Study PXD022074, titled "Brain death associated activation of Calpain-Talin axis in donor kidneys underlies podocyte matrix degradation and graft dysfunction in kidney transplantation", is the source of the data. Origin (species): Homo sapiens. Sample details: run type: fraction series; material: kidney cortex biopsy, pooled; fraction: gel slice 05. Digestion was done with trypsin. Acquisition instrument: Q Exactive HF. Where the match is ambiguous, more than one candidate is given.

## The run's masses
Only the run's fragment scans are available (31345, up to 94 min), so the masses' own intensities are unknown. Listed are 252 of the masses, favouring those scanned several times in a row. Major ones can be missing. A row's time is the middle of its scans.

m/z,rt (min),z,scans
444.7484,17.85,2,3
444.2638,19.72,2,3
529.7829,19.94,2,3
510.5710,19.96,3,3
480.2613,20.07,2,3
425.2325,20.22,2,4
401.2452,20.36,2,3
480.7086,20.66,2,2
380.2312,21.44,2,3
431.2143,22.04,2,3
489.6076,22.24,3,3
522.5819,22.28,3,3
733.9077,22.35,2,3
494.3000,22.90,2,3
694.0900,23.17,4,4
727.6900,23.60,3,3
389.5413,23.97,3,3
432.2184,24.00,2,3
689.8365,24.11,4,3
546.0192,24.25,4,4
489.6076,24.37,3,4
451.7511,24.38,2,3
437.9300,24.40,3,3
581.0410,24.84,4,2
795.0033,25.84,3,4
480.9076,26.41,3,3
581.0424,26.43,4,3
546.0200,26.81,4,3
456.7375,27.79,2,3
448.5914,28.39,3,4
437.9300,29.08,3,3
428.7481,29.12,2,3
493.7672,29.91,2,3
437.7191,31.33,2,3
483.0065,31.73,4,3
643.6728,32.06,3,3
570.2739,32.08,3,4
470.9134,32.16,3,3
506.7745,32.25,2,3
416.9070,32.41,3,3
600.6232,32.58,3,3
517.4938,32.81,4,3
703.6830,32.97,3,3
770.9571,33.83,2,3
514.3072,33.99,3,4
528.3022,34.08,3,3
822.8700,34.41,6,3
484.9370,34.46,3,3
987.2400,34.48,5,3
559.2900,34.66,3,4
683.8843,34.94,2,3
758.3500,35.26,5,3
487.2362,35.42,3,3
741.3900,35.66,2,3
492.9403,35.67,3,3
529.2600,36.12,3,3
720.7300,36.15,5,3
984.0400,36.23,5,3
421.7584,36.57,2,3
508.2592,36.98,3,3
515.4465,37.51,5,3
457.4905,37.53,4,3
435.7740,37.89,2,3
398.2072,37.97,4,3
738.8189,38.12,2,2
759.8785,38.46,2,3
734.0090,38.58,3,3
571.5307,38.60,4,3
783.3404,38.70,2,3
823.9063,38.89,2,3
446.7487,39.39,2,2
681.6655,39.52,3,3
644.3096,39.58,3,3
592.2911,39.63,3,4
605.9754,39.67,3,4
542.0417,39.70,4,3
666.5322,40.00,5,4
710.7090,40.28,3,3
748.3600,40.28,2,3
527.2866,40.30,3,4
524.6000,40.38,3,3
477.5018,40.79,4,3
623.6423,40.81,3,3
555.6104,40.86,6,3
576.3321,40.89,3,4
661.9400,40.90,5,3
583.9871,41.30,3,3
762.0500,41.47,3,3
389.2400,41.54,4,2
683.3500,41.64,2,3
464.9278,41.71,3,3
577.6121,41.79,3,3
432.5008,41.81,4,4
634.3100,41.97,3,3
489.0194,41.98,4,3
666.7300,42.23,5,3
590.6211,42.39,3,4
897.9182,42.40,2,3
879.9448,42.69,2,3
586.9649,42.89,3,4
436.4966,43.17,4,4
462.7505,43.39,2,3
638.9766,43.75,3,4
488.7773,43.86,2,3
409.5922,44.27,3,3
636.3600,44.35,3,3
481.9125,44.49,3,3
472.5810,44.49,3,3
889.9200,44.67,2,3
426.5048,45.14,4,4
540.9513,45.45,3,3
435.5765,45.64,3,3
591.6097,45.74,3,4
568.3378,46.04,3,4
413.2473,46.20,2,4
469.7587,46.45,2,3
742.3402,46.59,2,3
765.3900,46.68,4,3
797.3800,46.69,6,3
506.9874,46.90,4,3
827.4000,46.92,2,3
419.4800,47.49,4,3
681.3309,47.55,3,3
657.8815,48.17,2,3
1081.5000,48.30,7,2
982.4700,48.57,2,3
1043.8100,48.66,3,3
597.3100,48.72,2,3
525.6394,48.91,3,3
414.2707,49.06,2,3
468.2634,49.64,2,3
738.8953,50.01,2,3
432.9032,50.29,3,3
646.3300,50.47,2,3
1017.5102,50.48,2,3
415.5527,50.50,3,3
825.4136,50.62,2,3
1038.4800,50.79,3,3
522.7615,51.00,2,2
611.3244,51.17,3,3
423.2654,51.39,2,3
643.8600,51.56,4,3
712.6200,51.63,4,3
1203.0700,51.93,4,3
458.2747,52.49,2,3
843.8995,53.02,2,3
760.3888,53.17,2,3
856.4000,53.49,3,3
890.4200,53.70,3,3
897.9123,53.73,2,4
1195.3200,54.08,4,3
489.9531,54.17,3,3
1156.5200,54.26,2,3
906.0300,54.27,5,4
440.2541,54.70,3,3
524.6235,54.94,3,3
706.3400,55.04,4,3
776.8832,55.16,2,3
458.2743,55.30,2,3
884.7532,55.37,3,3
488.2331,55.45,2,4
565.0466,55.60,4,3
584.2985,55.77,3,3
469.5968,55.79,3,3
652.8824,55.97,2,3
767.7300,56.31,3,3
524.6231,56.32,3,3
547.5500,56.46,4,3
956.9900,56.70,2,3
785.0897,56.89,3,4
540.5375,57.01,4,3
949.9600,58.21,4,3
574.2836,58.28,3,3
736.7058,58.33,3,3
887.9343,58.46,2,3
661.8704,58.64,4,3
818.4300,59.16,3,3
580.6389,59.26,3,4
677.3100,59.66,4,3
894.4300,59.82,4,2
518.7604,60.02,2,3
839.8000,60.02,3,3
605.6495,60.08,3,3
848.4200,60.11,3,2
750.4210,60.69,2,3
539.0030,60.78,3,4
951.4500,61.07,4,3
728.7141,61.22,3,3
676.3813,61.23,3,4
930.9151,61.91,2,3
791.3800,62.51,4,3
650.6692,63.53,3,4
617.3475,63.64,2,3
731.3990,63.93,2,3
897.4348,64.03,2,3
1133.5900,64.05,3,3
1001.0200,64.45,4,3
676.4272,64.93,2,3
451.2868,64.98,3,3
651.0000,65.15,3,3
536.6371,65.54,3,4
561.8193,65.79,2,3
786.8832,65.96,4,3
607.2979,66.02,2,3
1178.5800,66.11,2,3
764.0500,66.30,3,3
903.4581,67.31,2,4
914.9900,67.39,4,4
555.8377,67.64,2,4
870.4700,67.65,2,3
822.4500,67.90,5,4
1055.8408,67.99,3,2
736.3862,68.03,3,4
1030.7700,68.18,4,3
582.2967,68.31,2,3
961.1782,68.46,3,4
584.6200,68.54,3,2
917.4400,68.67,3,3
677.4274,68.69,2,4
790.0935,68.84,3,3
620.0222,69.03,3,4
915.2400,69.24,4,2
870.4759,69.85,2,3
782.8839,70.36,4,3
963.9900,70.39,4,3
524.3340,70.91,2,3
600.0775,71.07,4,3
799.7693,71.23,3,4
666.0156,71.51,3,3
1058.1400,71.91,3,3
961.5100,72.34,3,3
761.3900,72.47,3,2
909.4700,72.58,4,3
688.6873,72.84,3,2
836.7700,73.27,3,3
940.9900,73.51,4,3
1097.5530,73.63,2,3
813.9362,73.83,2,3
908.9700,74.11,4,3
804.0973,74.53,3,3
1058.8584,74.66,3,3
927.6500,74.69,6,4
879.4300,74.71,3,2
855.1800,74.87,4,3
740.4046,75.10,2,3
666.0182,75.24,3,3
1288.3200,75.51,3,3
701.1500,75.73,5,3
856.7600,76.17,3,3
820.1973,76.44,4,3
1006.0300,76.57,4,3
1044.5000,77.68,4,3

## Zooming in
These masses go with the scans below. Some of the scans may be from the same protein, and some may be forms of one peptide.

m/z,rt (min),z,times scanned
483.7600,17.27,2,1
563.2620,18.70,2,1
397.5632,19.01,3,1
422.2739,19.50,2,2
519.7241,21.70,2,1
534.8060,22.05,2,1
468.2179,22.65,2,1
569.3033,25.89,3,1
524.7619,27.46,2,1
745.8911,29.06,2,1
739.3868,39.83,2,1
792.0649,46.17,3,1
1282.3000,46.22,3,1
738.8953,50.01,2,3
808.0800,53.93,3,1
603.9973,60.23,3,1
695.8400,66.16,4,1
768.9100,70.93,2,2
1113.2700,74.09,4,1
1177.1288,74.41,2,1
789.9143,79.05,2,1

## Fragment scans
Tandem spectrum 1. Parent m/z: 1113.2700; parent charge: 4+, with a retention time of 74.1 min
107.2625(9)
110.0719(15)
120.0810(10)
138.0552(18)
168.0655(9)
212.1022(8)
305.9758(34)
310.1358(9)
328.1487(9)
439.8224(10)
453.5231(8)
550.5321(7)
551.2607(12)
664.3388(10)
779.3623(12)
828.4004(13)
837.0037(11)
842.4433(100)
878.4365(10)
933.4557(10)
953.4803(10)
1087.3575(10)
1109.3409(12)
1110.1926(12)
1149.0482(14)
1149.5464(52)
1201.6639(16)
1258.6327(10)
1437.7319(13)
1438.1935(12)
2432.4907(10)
Interpreted peaks: y7 842.4433; y15++ 878.4365; y20++ 1149.0482; b7 828.4004; internal PET 328.1487; H immonium 110.0719; F immonium 120.0810; y20++ iso1 1149.5464
Top candidate: IEDKNEVLDQFMDSMQLDPETVDNLDAYSHIPPQLMEK selected as M+2
Est. probability: 30%
Could also be: IEDKNEVLDQFMDSMQLDPETVDN[+0.9840]LDAYSHIPPQLMEK selected as M+1 (prob. 20%)
The 1 Da shift has two readings: isotope or deamidation.
From: Tyrosine-protein phosphatase non-receptor type 23 (PTPN23, Q9H3S7), if the peptide is right

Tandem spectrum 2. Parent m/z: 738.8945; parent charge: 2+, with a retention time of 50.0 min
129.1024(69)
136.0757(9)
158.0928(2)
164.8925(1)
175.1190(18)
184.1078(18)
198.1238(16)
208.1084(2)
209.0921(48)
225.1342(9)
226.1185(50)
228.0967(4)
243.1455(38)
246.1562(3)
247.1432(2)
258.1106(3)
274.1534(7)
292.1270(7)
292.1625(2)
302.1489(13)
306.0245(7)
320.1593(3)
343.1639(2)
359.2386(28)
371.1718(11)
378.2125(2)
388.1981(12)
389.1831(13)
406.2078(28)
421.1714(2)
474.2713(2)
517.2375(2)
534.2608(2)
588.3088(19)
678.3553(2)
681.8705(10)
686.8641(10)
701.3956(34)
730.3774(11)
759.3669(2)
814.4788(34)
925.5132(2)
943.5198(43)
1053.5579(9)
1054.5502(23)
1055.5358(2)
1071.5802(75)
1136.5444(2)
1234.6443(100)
Interpreted peaks: y1 +R 175.1190; y2 +A 246.1562; y3 +I 359.2386; y4 +D 474.2713; y5 +N 588.3088; y6 +I 701.3956; y7 +L 814.4788; y8 +E 943.5198; y9 +Q 1071.5802; y10 +Y 1234.6443; y11++ +K 681.8705; b2 +NK 243.1455; b3 +Y 406.2078; b4 +Q 534.2608; y1-NH3 158.0928; y8-H2O 925.5132; y9-H2O 1053.5579; y9-NH3 1054.5502; b2-H2O 225.1342; b2-NH3 226.1185; b3-H2O 388.1981; b3-NH3 389.1831; b4-NH3 517.2375; b6-NH3 759.3669; a3 378.2125; prec-NH3++ 730.3774; internal QE 258.1106; internal YQ 292.1270; internal IND 343.1639; internal YQE 421.1714; Y immonium 136.0757
Top candidate: NKYQELINDIAR
Est. probability: 99%
Could also be: none found
From: Ras GTPase-activating-like protein IQGAP1 (IQGAP1, P46940)

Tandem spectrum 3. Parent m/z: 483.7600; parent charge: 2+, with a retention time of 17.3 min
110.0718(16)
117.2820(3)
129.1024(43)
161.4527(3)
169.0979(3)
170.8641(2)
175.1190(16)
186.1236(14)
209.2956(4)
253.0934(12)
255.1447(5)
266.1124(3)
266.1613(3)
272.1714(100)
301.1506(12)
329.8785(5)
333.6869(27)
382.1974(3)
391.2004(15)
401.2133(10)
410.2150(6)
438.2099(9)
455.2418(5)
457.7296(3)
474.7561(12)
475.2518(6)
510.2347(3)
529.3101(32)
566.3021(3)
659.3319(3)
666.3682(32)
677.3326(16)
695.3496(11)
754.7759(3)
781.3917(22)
Interpreted peaks: y1 +R 175.1190; y2 +P 272.1714; y3 +E 401.2133; y4 +K 529.3101; y5 +H 666.3682; y5++ 333.6869; y6 +D 781.3917; y6++ 391.2004; b2 +GK 186.1236; b3 +D 301.1506; b4 +H 438.2099; b5 +K 566.3021; b6 +E 695.3496; y2-NH3 255.1447; y6-H2O++ 382.1974; b2-NH3 169.0979; b6-H2O 677.3326; a4 410.2150; prec-H2O++ 474.7561; internal DH 253.0934; internal HK 266.1613; H immonium 110.0718
Top candidate: GKDHKEPR
Est. probability: 99%
Could also be: none found
From: Adipocyte enhancer-binding protein 1 (AEBP1, Q8IUX7)

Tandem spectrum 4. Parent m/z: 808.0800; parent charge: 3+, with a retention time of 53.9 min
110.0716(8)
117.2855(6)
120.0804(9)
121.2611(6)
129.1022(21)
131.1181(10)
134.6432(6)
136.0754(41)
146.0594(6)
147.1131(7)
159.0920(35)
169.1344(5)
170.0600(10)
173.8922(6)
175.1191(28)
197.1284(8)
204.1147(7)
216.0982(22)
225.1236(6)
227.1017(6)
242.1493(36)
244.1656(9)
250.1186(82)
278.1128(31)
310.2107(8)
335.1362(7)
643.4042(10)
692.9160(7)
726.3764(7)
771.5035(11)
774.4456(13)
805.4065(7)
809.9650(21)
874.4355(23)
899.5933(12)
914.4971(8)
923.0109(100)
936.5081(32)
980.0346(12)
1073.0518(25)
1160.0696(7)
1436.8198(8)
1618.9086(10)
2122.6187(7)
Interpreted peaks: y1 +R 175.1191; y5 643.4042; y6 +K 771.5035; y7 +K 899.5933; y11++ 692.9160; y12++ +Y 774.4456; y13 +A 1618.9086; y13++ 809.9650; y15++ +PE 923.0109; y16++ +N 980.0346; y18++ +GE 1073.0518; b2 +NY 278.1128; b3 +G 335.1362; y15-NH3++ 914.4971; a2 250.1186; internal PE 227.1017; Y immonium 136.0754
Top candidate: NYGENPEAYNEELKKLELLR
Est. probability: 99%
Could also be: none found
From: Tyrosine-protein phosphatase non-receptor type 23 (PTPN23, Q9H3S7)

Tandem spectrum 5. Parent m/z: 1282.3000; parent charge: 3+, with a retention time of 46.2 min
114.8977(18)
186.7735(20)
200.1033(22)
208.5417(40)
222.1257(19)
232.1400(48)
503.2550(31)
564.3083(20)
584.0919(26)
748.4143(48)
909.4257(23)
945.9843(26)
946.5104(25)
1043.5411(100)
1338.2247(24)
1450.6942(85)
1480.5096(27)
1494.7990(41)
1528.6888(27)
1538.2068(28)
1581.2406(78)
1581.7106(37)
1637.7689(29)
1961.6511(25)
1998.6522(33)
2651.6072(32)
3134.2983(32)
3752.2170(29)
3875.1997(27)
Interpreted peaks: y2 +GR 232.1400; y5 +AAE 503.2550; y9 946.5104; y10 +P 1043.5411; y14 1494.7990; y29++ 1450.6942; y32++ +SSS 1581.2406; y33++ +L 1637.7689; b3 +GAA 200.1033
Top candidate: GAAAADLLSSSPESQHGGTQSPGGGQ[+0.9840]PLLQPTKVDAAEGR selected as M+1
Est. probability: 35%
Could also be: GAAAADLLSSSPESQHGGTQSPGGGQPLLQ[+0.9840]PTKVDAAEGR selected as M+1 (prob. 10%); GAAAADLLSSSPESQ[+0.9840]HGGTQSPGGGQPLLQPTKVDAAEGR selected as M+1 (prob. 5%); GAAAADLLSSSPESQHGGTQ[+0.9840]SPGGGQPLLQPTKVDAAEGR selected as M+1 (prob. 5%)
From: Tyrosine-protein phosphatase non-receptor type 23 (PTPN23, Q9H3S7), if the peptide is right

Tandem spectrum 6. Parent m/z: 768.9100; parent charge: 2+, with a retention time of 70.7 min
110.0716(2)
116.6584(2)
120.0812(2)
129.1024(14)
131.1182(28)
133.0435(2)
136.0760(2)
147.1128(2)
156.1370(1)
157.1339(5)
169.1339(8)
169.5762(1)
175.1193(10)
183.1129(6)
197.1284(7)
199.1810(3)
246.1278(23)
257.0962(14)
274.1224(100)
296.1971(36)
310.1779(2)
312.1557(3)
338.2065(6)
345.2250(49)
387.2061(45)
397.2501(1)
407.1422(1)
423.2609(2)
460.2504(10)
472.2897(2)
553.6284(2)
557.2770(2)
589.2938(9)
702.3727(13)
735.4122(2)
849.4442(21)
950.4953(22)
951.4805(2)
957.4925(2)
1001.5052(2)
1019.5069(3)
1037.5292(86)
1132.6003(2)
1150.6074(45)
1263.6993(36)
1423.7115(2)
Interpreted peaks: y1 +R 175.1193; y3 +GI 345.2250; y4 +D 460.2504; y5 +E 589.2938; y6 +L 702.3727; y7 +F 849.4442; y8 +T 950.4953; y9 +S 1037.5292; y10 +I 1150.6074; y11 +L 1263.6993; y12 +C[+57.0215] 1423.7115; b2 +LC[+57.0215] 274.1224; b3 +L 387.2061; y9-H2O 1019.5069; y10-H2O 1132.6003; a2 246.1278; F immonium 120.0812; C(cam) immonium 133.0435
Top candidate: LC[+57.0215]LISTFLEDGIR
Est. probability: 99%
Could also be: none found
From: Surfeit locus protein 4 (SURF4, O15260)

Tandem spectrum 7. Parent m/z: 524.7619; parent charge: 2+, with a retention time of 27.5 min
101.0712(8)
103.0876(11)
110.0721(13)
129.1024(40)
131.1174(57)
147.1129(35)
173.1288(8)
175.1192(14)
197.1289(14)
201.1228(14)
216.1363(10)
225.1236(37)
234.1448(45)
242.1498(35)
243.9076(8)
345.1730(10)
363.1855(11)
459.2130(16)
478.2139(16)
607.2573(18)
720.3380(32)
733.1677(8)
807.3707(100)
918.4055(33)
Interpreted peaks: y1 +K 147.1129; y2 +S 234.1448; y3 +E 363.1855; y4 +D 478.2139; y5 +E 607.2573; y6 +L 720.3380; y7 +S 807.3707; b2 +IQ 242.1498; y1-H2O 129.1024; y2-H2O 216.1363; y3-H2O 345.1730; y8-NH3 918.4055; y8-H2O++ 459.2130; b2-NH3 225.1236; internal SL-CO 173.1288; internal SL 201.1228; Q immonium 101.0712
Top candidate: IQSLEDESK
Est. probability: 99%
Could also be: none found
From: Melanoma inhibitory activity protein 2 (MIA2, Q96PC5) (or a close relative)

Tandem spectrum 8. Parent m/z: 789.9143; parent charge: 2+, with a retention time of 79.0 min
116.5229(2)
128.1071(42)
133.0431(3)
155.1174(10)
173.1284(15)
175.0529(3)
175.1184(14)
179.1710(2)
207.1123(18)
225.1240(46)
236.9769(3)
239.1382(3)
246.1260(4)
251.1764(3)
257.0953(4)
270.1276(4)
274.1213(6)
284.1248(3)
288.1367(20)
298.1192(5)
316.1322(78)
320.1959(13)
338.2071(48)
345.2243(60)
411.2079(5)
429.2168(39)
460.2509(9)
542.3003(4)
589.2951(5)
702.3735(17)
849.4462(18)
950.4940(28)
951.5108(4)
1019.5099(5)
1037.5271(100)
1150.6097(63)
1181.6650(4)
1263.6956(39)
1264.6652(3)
Compared with scan 6, this peptide measures about 42.01 Da heavier. Recurring here: that scan's y4, y5, y6, y7, y8, y9, y10 and y11. Moved by the same mass: that scan's b2 to 316.1322, b3 to 429.2168.
Interpreted peaks: y1 +R 175.1184; y3 +GI 345.2243; y4 +D 460.2509; y5 +E 589.2951; y6 +L 702.3735; y7 +F 849.4462; y8 +T 950.4940; y9 +S 1037.5271; y10 +I 1150.6097; y11 +L 1263.6956; b2 +[+42.0106]-LC[+57.0215] 316.1322; b3 +L 429.2168; b4 +I 542.3003; y9-H2O 1019.5099; b2-H2O 298.1192; b3-H2O 411.2079; a1 128.1071; a2 288.1367; internal C[+57.0215]L-CO 246.1260; internal C[+57.0215]L 274.1213; C(cam) immonium 133.0431
Top candidate: [+42.0106]-LC[+57.0215]LISTFLEDGIR
Est. probability: 80%
Could also be: none found
From: Surfeit locus protein 4 (SURF4, O15260), if the peptide is right

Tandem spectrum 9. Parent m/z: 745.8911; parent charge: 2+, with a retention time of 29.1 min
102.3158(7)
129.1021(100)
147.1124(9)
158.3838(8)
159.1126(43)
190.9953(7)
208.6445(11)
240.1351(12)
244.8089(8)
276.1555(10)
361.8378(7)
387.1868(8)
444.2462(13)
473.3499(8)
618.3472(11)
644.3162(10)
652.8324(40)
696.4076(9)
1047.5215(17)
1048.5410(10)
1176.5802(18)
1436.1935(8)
Interpreted peaks: y1 +K 147.1124; y2 +E 276.1555; y5 +TLQ 618.3472; y9 1047.5215; y10 +E 1176.5802; y11++ +K 652.8324; b4 444.2462; y1-H2O 129.1021; y3-NH3 387.1868; y11-NH3++ 644.3162; a2 159.1126
Top candidate: SVKEDSNLTLQEK
Est. probability: 99%
Could also be: none found
From: Ras GTPase-activating-like protein IQGAP1 (IQGAP1, P46940)

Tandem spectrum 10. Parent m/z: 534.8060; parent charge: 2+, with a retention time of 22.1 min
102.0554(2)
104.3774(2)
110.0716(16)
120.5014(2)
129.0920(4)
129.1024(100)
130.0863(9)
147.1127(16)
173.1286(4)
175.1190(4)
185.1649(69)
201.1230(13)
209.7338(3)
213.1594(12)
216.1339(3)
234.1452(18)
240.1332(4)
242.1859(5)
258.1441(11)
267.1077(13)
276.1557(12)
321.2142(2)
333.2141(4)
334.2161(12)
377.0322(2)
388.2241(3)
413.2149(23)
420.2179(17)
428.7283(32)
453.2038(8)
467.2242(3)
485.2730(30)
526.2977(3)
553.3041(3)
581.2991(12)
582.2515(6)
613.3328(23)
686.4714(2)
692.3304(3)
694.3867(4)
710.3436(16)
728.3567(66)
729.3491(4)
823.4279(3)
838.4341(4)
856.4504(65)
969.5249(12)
Interpreted peaks: y1 +K 147.1127; y2 +E 276.1557; y3 +H 413.2149; y4 +L 526.2977; y5 +S 613.3328; y6 +D 728.3567; y7 +K 856.4504; y7++ 428.7283; y8 +L 969.5249; y8++ 485.2730; b2 +VL 213.1594; y1-H2O 129.1024; y1-NH3 130.0863; y2-H2O 258.1441; y6-H2O 710.3436; y7-H2O 838.4341; y7-NH3++ 420.2179; b7-H2O++ 388.2241; a2 185.1649; internal SL-CO 173.1286; internal SL 201.1230; internal LK 242.1859; internal HE 267.1077; internal SLHE 467.2242; E immonium 102.0554; H immonium 110.0716
Top candidate: VLKDSLHEK
Est. probability: 99%
Could also be: none found
From: Ras GTPase-activating-like protein IQGAP1 (IQGAP1, P46940)

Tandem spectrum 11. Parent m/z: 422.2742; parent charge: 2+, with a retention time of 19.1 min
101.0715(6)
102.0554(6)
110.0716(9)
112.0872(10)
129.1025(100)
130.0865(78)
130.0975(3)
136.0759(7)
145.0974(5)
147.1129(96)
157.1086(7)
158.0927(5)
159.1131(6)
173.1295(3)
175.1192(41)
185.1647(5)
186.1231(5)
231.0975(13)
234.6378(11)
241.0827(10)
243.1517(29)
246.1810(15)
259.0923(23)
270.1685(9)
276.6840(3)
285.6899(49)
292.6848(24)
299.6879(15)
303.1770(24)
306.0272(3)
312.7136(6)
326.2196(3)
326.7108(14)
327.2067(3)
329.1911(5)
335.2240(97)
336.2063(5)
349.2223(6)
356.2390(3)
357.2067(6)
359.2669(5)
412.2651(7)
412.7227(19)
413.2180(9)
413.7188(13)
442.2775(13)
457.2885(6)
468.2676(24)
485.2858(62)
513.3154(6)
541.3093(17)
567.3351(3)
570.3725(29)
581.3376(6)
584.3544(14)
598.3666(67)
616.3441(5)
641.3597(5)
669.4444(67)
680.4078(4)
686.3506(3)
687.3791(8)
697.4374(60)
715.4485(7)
Interpreted peaks: y1 +K 147.1129; y2 +V 246.1810; y3 +L 359.2669; b3 +RKA 356.2390; b4 +E 485.2858; b5 +L 598.3666; b5++ 299.6879; b6 +V 697.4374; b6++ 349.2223; y1-H2O 129.1025; y1-NH3 130.0865; y6-H2O++ 335.2240; b5-NH3 581.3376; b6-NH3 680.4078; a4 457.2885; a5 570.3725; a6 669.4444; E immonium 102.0554; R-NH3 immonium 112.0872
Top candidate: RKAELVK
Est. probability: 90%
Could also be: none found
From: Ras GTPase-activating-like protein IQGAP1 (IQGAP1, P46940) (or a close relative)

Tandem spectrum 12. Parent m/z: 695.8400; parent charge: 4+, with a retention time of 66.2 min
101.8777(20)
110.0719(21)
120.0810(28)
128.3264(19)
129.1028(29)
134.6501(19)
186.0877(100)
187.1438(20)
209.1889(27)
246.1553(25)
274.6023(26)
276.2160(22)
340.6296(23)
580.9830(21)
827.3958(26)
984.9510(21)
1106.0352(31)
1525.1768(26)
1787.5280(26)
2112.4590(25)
Interpreted peaks: y2 +AR 246.1553; y13++ 827.3958; y16++ +DTV 984.9510; b2 +GQ 186.0877; H immonium 110.0719
Top candidate: GQLGDVGALDTVWRELQDAQEHDAR selected as M+1
Est. probability: 60%
Could also be: none found
From: Tyrosine-protein phosphatase non-receptor type 23 (PTPN23, Q9H3S7), if the peptide is right

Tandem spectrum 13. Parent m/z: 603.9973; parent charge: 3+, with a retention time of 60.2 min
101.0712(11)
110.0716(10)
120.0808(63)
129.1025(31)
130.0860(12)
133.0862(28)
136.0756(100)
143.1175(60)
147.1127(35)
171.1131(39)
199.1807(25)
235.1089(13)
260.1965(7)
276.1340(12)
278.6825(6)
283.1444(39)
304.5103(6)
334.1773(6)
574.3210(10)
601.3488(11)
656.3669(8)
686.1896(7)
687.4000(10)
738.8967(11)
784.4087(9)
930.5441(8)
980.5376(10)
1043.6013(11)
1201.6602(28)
Interpreted peaks: y1 +K 147.1127; y2 +I 260.1965; y5 +NEA 574.3210; y6 +L 687.4000; y8 +DK 930.5441; y9 +L 1043.6013; y11 +SA 1201.6602; y11++ 601.3488; y13++ +FQ 738.8967; b2 +VA 171.1131; b3 +Y 334.1773; y1-H2O 129.1025; y1-NH3 130.0860; y12-H2O++ 656.3669; a2 143.1175; internal AY 235.1089; internal FQ 276.1340; Q immonium 101.0712; F immonium 120.0808; Y immonium 136.0756
Top candidate: VAYFQSALDKLNEAIK
Est. probability: 99%
Could also be: none found
From: Tyrosine-protein phosphatase non-receptor type 23 (PTPN23, Q9H3S7)

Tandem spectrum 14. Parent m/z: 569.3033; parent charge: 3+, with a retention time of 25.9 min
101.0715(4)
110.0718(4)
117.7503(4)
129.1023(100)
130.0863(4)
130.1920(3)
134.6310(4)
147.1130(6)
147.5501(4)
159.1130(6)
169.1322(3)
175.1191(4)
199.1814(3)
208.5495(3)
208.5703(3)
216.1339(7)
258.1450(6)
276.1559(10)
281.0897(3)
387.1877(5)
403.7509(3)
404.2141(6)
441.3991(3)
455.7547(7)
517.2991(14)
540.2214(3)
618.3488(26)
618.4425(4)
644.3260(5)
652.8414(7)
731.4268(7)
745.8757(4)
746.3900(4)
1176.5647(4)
Compared with scan 9, the neutral mass is about 215.12 Da heavier. The peaks in common include that scan's y1, y2, y5, y10 and y11++.
Interpreted peaks: y1 +K 147.1130; y2 +E 276.1559; y3 +Q 404.2141; y4 +L 517.2991; y5 +T 618.3488; y6 +L 731.4268; y10 1176.5647; y11++ +K 652.8414; y13++ +SV 745.8757; b2 +SK 216.1339; y1-H2O 129.1023; y1-NH3 130.0863; y2-H2O 258.1450; y3-NH3 387.1877; y11-NH3++ 644.3260; Q immonium 101.0715
Top candidate: SKSVKEDSNLTLQEK
Est. probability: 99%
Could also be: none found
From: Ras GTPase-activating-like protein IQGAP1 (IQGAP1, P46940)

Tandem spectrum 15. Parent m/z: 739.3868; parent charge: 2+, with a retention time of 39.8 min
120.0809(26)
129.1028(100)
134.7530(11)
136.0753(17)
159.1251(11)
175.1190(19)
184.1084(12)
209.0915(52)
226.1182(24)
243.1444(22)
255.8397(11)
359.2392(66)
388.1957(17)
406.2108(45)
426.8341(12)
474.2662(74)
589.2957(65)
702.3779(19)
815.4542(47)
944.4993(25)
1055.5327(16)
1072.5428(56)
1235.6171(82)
Against scan 2, the neutral mass is about 0.98 Da heavier. Recurring here: that scan's b2, b3, y1, y3 and y4. Moved by the same mass: scan 2's y5 to 589.2957, y6 to 702.3779, y7 to 815.4542, y8 to 944.4993, y9 to 1072.5428.
Interpreted peaks: y1 +R 175.1190; y3 +IA 359.2392; y4 +D 474.2662; y5 +N[+0.9840] 589.2957; y6 +I 702.3779; y7 +L 815.4542; y8 +E 944.4993; y9 +Q 1072.5428; y10 +Y 1235.6171; b2 +NK 243.1444; b3 +Y 406.2108; y9-NH3 1055.5327; b2-NH3 226.1182; b3-H2O 388.1957; Y immonium 136.0753
Top candidate: NKYQELIN[+0.9840]DIAR
Est. probability: 99%
Could also be: none found
From: Ras GTPase-activating-like protein IQGAP1 (IQGAP1, P46940)

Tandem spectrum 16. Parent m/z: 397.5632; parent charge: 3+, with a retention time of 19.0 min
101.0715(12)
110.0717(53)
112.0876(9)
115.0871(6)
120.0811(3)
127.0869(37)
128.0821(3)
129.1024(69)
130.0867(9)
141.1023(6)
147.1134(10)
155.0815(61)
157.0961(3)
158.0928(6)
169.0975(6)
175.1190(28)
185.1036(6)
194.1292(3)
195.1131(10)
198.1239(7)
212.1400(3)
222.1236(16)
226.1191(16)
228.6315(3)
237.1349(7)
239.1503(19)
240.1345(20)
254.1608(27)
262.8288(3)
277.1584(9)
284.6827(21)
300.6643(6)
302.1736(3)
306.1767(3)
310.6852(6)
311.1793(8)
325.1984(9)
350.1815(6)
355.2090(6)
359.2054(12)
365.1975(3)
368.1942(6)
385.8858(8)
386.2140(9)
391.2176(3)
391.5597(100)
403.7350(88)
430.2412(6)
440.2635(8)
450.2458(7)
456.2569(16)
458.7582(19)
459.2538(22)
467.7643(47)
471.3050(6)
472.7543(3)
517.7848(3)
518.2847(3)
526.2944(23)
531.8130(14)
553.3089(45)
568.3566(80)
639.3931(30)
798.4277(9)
Interpreted peaks: y1 +R 175.1190; y3 +PS 359.2054; y4 +P 456.2569; y4++ 228.6315; y5 +P 553.3089; y5++ 277.1584; y6++ +R 355.2090; y7++ +P 403.7350; y8++ +Q 467.7643; y9++ +K 531.8130; y1-NH3 158.0928; y8-H2O++ 458.7582; y8-NH3++ 459.2538; b2-H2O 239.1503; b2-NH3 240.1345; b2-H2O++ 120.0811; b3-NH3 368.1942; b5-H2O++ 310.6852; b5-NH3++ 311.1793; a1 101.0715; prec-H2O+++ 391.5597; internal PP 195.1131; internal QP-CO 198.1239; internal QP 226.1191; internal PR 254.1608; R-NH3 immonium 112.0876
Top candidate: QKQPRPPPSR
Est. probability: 99%
Could also be: none found
From: Adipocyte enhancer-binding protein 1 (AEBP1, Q8IUX7)

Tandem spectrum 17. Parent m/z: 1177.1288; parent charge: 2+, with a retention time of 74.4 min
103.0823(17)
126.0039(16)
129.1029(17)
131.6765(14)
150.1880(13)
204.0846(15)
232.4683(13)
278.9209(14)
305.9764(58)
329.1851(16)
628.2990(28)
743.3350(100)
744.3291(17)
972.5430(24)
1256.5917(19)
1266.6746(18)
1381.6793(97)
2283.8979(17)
Interpreted peaks: y8 972.5430; b3 +ATR 329.1851; b6 +PSD 628.2990; b7 +D 743.3350; b12 1266.6746; b13 +D 1381.6793
Top candidate: ATRPSDDPLSLLDPLWTLNKT
Est. probability: 60%
Could also be: none found
From: Tyrosine-protein phosphatase non-receptor type 23 (PTPN23, Q9H3S7), if the peptide is right

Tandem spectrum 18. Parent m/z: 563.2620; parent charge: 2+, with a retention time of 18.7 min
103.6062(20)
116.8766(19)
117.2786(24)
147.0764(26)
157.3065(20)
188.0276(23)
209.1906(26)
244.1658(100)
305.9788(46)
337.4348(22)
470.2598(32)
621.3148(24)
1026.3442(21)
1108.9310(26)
Interpreted peaks: y2 +PK 244.1658; y4 +PE 470.2598; a2 147.0764
Top candidate: SSSGAEHPEPK
Est. probability: 60%
Could also be: none found
From: Ras-associated and pleckstrin homology domains-containing protein 1 (RAPH1, Q70E73), if the peptide is right

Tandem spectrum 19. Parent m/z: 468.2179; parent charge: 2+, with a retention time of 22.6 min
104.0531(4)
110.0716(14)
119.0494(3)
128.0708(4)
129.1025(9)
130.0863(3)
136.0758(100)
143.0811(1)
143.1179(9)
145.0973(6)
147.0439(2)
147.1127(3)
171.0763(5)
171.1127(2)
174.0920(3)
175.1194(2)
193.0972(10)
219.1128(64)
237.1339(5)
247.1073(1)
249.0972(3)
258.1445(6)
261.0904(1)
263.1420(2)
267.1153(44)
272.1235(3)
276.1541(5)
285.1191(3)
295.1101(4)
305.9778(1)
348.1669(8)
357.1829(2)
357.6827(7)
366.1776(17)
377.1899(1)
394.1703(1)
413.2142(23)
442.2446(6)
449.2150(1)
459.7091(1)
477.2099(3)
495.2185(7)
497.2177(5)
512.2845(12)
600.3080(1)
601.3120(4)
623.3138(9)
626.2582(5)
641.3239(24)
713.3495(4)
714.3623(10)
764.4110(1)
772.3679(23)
Interpreted peaks: y1 +K 147.1127; y2 +E 276.1541; y3 +H 413.2142; y4 +V 512.2845; y5 +E 641.3239; y6 +M 772.3679; b2 +YM 295.1101; y1-H2O 129.1025; y1-NH3 130.0863; y2-H2O 258.1445; y5-H2O 623.3138; a2 267.1153; prec-NH3++ 459.7091; internal VH 237.1339; internal ME 261.0904; internal EVH-H2O 348.1669; internal EVH 366.1776; internal EVHE 495.2185; internal MEVH 497.2177; M immonium 104.0531; H immonium 110.0716; Y immonium 136.0758
Top candidate: YMEVHEK
Est. probability: 99%
Could also be: none found
From: Tyrosine-protein phosphatase non-receptor type 23 (PTPN23, Q9H3S7)

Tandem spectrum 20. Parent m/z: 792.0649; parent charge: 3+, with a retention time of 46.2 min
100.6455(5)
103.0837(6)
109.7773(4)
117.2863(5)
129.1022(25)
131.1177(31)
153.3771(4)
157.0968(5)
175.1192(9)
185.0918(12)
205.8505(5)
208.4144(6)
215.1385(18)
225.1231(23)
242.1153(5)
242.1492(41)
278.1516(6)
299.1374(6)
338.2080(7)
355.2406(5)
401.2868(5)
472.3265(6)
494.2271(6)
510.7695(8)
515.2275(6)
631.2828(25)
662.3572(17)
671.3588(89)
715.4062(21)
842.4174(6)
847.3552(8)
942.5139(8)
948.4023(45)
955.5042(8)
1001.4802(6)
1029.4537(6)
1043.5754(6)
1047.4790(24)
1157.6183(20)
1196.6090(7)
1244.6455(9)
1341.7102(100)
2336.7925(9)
Interpreted peaks: y2 +MK 278.1516; y4 +SE 494.2271; y5 +H 631.2828; y7 +TD 847.3552; y8 +T 948.4023; y9 +V 1047.4790; b7 842.4174; b8 +I 955.5042; y1-H2O 129.1022; y9-H2O 1029.4537; b2-H2O 225.1231; b3-H2O 338.2080; b11-H2O 1196.6090; a2 215.1385
Top candidate: ELIQKDDITASLVTTDHSEMK
Est. probability: 90%
Could also be: none found
From: Tyrosine-protein phosphatase non-receptor type 23 (PTPN23, Q9H3S7)

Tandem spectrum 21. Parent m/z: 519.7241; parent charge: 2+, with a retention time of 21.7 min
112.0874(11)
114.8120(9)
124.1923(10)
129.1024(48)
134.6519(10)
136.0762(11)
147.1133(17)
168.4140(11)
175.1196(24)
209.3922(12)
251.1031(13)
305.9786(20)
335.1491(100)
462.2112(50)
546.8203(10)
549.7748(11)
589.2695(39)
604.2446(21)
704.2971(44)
Interpreted peaks: y1 +R 175.1196; y2 +C[+57.0215] 335.1491; y5 +GPD 604.2446; y7++ +YR 462.2112; b5 589.2695; b6 +D 704.2971; a2 251.1031; R-NH3 immonium 112.0874; Y immonium 136.0762
Top candidate: DYRGPDC[+57.0215]R
Est. probability: 99%
Could also be: none found
From: Melanoma inhibitory activity protein 2 (MIA2, Q96PC5)

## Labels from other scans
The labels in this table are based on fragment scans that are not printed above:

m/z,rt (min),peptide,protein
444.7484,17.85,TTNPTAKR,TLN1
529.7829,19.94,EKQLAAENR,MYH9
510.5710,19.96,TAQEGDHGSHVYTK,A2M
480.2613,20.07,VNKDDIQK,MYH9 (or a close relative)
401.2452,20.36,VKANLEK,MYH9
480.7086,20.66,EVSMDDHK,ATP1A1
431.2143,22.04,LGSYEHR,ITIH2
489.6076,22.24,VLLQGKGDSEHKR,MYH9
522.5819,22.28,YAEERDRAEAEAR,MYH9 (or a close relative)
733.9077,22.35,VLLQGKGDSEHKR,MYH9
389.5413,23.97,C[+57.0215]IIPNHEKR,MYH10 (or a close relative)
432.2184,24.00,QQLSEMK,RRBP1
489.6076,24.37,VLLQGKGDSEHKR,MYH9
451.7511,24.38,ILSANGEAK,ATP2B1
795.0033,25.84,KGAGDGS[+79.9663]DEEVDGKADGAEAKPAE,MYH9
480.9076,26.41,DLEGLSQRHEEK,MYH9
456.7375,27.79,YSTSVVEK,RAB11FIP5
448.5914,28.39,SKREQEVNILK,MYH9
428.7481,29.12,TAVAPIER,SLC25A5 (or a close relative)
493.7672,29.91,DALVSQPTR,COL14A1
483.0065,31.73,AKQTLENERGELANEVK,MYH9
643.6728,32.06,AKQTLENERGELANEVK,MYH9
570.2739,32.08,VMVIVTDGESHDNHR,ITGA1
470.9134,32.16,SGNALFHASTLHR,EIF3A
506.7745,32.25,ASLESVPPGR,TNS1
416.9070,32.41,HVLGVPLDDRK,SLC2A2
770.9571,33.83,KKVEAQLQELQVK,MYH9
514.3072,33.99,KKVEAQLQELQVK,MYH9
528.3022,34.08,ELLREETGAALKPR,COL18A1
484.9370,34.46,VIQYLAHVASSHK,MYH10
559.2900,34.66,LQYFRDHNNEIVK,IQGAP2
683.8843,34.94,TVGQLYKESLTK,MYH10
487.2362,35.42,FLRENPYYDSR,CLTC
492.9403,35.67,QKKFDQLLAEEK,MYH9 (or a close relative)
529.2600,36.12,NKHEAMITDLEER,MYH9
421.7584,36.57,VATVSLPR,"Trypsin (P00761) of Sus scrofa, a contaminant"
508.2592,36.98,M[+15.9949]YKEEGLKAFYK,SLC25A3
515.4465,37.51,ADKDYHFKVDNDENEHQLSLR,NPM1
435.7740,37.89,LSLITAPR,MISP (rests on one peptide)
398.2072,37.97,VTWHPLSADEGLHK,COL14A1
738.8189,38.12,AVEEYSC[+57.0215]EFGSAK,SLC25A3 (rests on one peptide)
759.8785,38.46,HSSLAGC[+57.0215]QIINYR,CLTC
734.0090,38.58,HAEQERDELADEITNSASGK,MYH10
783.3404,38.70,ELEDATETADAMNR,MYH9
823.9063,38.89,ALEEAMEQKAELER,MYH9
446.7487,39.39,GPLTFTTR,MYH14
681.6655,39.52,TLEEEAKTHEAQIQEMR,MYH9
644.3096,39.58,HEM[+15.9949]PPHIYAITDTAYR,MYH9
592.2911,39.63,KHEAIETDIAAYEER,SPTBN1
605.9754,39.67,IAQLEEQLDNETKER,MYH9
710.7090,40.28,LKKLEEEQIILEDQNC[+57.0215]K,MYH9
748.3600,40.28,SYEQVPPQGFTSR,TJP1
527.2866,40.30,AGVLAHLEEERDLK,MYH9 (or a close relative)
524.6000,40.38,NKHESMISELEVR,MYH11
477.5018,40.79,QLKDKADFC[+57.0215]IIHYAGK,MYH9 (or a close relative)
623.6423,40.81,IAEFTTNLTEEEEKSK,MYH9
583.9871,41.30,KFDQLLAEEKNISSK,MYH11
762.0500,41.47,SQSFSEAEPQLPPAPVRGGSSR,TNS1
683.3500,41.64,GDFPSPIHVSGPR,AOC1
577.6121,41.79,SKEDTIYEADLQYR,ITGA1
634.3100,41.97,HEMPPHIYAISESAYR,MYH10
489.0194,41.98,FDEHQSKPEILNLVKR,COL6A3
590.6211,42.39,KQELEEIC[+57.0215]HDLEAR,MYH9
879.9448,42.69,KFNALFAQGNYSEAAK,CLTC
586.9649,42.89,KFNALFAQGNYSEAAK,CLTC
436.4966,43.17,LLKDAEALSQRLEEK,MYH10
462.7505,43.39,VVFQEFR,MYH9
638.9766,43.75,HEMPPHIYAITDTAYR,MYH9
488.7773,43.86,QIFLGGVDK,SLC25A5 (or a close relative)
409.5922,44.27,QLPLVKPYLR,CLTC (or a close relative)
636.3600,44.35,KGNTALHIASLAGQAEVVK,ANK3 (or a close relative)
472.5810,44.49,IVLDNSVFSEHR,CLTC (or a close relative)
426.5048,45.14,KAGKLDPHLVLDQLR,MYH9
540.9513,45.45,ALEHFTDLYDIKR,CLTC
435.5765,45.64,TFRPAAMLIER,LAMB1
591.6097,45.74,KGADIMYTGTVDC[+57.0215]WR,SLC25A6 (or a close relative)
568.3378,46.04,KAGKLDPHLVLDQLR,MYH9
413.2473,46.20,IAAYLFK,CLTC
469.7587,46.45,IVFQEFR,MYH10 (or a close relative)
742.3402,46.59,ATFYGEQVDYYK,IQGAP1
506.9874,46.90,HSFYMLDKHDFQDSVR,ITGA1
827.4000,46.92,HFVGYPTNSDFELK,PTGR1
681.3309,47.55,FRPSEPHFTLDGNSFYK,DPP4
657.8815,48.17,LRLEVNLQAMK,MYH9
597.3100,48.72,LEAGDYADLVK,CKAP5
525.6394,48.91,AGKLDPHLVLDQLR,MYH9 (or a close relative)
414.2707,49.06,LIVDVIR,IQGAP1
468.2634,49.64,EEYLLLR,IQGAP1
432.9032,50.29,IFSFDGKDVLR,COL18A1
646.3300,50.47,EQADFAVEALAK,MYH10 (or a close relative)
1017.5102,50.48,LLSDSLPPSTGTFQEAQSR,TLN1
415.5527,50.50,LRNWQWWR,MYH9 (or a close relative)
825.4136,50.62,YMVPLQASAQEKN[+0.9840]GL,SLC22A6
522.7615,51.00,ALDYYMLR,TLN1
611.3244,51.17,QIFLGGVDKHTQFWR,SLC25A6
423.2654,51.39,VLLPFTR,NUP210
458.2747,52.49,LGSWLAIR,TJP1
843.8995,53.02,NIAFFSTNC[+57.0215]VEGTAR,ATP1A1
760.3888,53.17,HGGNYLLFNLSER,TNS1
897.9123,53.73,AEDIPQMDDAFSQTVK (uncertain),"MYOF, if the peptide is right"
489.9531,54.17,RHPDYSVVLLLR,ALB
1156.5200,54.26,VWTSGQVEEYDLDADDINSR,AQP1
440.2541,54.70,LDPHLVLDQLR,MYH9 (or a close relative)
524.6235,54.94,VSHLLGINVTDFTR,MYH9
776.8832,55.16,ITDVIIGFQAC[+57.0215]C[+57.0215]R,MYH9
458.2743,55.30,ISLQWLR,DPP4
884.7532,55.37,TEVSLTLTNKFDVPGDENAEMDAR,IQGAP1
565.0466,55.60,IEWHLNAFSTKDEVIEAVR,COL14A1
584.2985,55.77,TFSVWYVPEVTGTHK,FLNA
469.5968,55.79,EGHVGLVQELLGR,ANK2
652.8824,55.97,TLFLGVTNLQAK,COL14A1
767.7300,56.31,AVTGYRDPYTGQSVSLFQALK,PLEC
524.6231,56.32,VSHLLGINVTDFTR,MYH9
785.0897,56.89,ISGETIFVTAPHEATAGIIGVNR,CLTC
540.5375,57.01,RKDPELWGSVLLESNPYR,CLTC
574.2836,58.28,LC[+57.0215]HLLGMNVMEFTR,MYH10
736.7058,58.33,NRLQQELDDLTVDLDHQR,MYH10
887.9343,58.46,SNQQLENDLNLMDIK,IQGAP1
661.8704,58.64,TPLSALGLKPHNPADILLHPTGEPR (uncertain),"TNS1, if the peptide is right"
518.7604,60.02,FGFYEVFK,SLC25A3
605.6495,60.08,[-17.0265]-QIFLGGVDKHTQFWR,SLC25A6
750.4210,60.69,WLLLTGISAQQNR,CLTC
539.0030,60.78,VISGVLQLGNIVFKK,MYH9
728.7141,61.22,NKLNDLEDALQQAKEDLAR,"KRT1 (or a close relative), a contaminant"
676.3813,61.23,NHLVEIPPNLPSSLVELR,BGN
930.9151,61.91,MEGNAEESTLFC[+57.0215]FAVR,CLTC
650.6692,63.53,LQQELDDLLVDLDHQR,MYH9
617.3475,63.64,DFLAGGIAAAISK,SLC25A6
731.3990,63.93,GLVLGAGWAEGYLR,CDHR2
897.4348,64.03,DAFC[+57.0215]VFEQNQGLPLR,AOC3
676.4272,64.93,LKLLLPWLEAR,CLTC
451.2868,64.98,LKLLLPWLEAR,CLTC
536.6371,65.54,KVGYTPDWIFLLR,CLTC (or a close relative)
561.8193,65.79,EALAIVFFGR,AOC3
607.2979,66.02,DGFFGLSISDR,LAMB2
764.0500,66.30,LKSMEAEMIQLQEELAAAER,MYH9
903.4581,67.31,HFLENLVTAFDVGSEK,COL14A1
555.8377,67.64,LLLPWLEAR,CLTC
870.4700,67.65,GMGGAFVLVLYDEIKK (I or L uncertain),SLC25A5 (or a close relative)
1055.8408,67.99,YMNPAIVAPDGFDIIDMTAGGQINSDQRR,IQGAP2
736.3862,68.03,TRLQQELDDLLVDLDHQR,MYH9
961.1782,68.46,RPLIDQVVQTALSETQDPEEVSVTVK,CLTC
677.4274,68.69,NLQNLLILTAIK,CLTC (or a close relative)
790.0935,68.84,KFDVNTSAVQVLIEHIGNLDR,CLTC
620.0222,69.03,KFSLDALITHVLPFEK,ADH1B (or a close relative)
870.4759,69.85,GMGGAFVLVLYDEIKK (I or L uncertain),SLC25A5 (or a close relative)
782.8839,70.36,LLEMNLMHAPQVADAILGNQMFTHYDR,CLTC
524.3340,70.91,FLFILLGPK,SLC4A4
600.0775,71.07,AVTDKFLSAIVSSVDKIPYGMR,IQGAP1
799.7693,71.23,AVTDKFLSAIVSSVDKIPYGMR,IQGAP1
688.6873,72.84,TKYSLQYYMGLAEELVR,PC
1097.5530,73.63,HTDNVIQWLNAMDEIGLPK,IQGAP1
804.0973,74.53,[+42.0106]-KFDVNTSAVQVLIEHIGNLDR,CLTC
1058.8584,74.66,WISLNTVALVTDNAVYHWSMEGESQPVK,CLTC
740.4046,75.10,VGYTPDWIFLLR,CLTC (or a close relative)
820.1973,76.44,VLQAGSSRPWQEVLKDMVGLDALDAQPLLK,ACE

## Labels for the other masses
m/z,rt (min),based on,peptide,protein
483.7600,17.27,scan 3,GKDHKEPR,AEBP1
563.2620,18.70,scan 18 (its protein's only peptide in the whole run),SSSGAEHPEPK (uncertain),"RAPH1, if the peptide is right (rests on one peptide)"
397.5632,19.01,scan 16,QKQPRPPPSR,AEBP1
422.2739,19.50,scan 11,RKAELVK,IQGAP1 (or a close relative)
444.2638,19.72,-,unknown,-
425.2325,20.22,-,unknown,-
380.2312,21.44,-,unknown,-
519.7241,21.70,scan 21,DYRGPDC[+57.0215]R,MIA2
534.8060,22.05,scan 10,VLKDSLHEK,IQGAP1
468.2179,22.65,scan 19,YMEVHEK,PTPN23
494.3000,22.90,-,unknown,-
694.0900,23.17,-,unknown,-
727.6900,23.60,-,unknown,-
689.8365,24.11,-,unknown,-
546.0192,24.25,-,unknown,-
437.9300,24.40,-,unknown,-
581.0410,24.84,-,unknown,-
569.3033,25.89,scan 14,SKSVKEDSNLTLQEK,IQGAP1
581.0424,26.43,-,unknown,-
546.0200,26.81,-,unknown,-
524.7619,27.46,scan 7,IQSLEDESK,MIA2 (or a close relative)
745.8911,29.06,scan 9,SVKEDSNLTLQEK,IQGAP1
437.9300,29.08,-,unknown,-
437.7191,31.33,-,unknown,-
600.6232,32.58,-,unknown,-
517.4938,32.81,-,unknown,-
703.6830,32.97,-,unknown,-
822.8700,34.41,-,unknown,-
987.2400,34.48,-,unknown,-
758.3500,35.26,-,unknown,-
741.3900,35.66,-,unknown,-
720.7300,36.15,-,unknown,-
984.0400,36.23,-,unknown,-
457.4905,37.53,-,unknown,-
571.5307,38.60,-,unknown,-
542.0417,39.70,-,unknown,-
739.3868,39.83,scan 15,NKYQELIN[+0.9840]DIAR,IQGAP1
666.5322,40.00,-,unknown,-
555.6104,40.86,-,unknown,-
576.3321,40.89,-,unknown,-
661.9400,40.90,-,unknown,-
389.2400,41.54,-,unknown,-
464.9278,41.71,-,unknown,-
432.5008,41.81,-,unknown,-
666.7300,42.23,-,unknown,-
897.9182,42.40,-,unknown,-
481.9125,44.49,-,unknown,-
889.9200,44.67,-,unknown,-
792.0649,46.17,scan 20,ELIQKDDITASLVTTDHSEMK,PTPN23
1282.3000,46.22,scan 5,GAAAADLLSSSPESQHGGTQSPGGGQ[+0.9840]PLLQPTKVDAAEGR selected as M+1 (only a guess),"PTPN23, if the peptide is right"
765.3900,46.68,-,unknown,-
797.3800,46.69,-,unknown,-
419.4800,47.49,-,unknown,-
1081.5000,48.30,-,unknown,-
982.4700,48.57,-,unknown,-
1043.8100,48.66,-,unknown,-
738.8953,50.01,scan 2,NKYQELINDIAR,IQGAP1
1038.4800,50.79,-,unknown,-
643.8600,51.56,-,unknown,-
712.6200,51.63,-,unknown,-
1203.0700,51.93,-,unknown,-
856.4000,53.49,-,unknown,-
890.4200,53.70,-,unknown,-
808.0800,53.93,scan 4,NYGENPEAYNEELKKLELLR,PTPN23
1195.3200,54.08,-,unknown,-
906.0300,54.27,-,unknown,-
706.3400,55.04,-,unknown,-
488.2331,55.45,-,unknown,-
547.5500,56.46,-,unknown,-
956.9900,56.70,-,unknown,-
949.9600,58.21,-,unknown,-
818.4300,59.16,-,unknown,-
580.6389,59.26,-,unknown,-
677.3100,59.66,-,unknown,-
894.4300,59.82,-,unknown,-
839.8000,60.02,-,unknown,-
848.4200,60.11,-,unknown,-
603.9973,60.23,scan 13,VAYFQSALDKLNEAIK,PTPN23
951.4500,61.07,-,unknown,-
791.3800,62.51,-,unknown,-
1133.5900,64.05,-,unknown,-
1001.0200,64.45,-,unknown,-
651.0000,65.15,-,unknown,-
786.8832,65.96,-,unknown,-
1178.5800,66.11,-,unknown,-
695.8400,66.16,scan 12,GQLGDVGALDTVWRELQDAQEHDAR selected as M+1 (uncertain),"PTPN23, if the peptide is right"
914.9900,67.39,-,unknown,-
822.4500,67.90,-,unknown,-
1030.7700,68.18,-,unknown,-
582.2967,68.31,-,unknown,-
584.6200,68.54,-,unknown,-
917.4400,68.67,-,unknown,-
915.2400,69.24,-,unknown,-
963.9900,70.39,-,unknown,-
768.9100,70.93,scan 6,LC[+57.0215]LISTFLEDGIR,SURF4
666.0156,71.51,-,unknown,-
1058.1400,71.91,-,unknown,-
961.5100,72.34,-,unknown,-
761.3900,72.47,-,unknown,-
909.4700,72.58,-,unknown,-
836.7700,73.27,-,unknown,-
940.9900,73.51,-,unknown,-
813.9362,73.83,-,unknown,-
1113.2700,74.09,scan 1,IEDKNEVLDQFMDSMQLDPETVDNLDAYSHIPPQLMEK selected as M+2 (only a guess),"PTPN23, if the peptide is right"
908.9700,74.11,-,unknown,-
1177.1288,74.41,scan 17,ATRPSDDPLSLLDPLWTLNKT (uncertain),"PTPN23, if the peptide is right"
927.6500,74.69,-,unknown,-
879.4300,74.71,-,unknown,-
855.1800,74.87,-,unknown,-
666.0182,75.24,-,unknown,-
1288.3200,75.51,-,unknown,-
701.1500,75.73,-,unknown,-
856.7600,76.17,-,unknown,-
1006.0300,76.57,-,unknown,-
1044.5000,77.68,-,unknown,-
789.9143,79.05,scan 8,[+42.0106]-LC[+57.0215]LISTFLEDGIR (uncertain),"SURF4, if the peptide is right"

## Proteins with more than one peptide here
- Scans 2, 9, 10, 11, 14 and 15: 5 peptides of Ras GTPase-activating-like protein IQGAP1 (IQGAP1, P46940). These scans cover residues 1166-1174, 1441-1455, 1476-1487 and 1499-1505 of its 1657 residues. 1 of the peptides could also come from a close relative.
- Scans 3 and 16: 2 peptides of Adipocyte enhancer-binding protein 1 (AEBP1, Q8IUX7). These scans cover residues 253-262 and 361-368 of its 1158 residues.
- Scans 4, 13, 19 and 20: 4 peptides of Tyrosine-protein phosphatase non-receptor type 23 (PTPN23, Q9H3S7). These scans cover residues 33-52, 270-285, 501-507 and 579-599 of its 1636 residues. Scans 1, 5, 12 and 17 may belong here too.
- Scans 7 and 21: 2 peptides of Melanoma inhibitory activity protein 2 (MIA2, Q96PC5). These scans cover residues 49-56 and 781-789 of its 1412 residues. 1 of the peptides could also come from a close relative.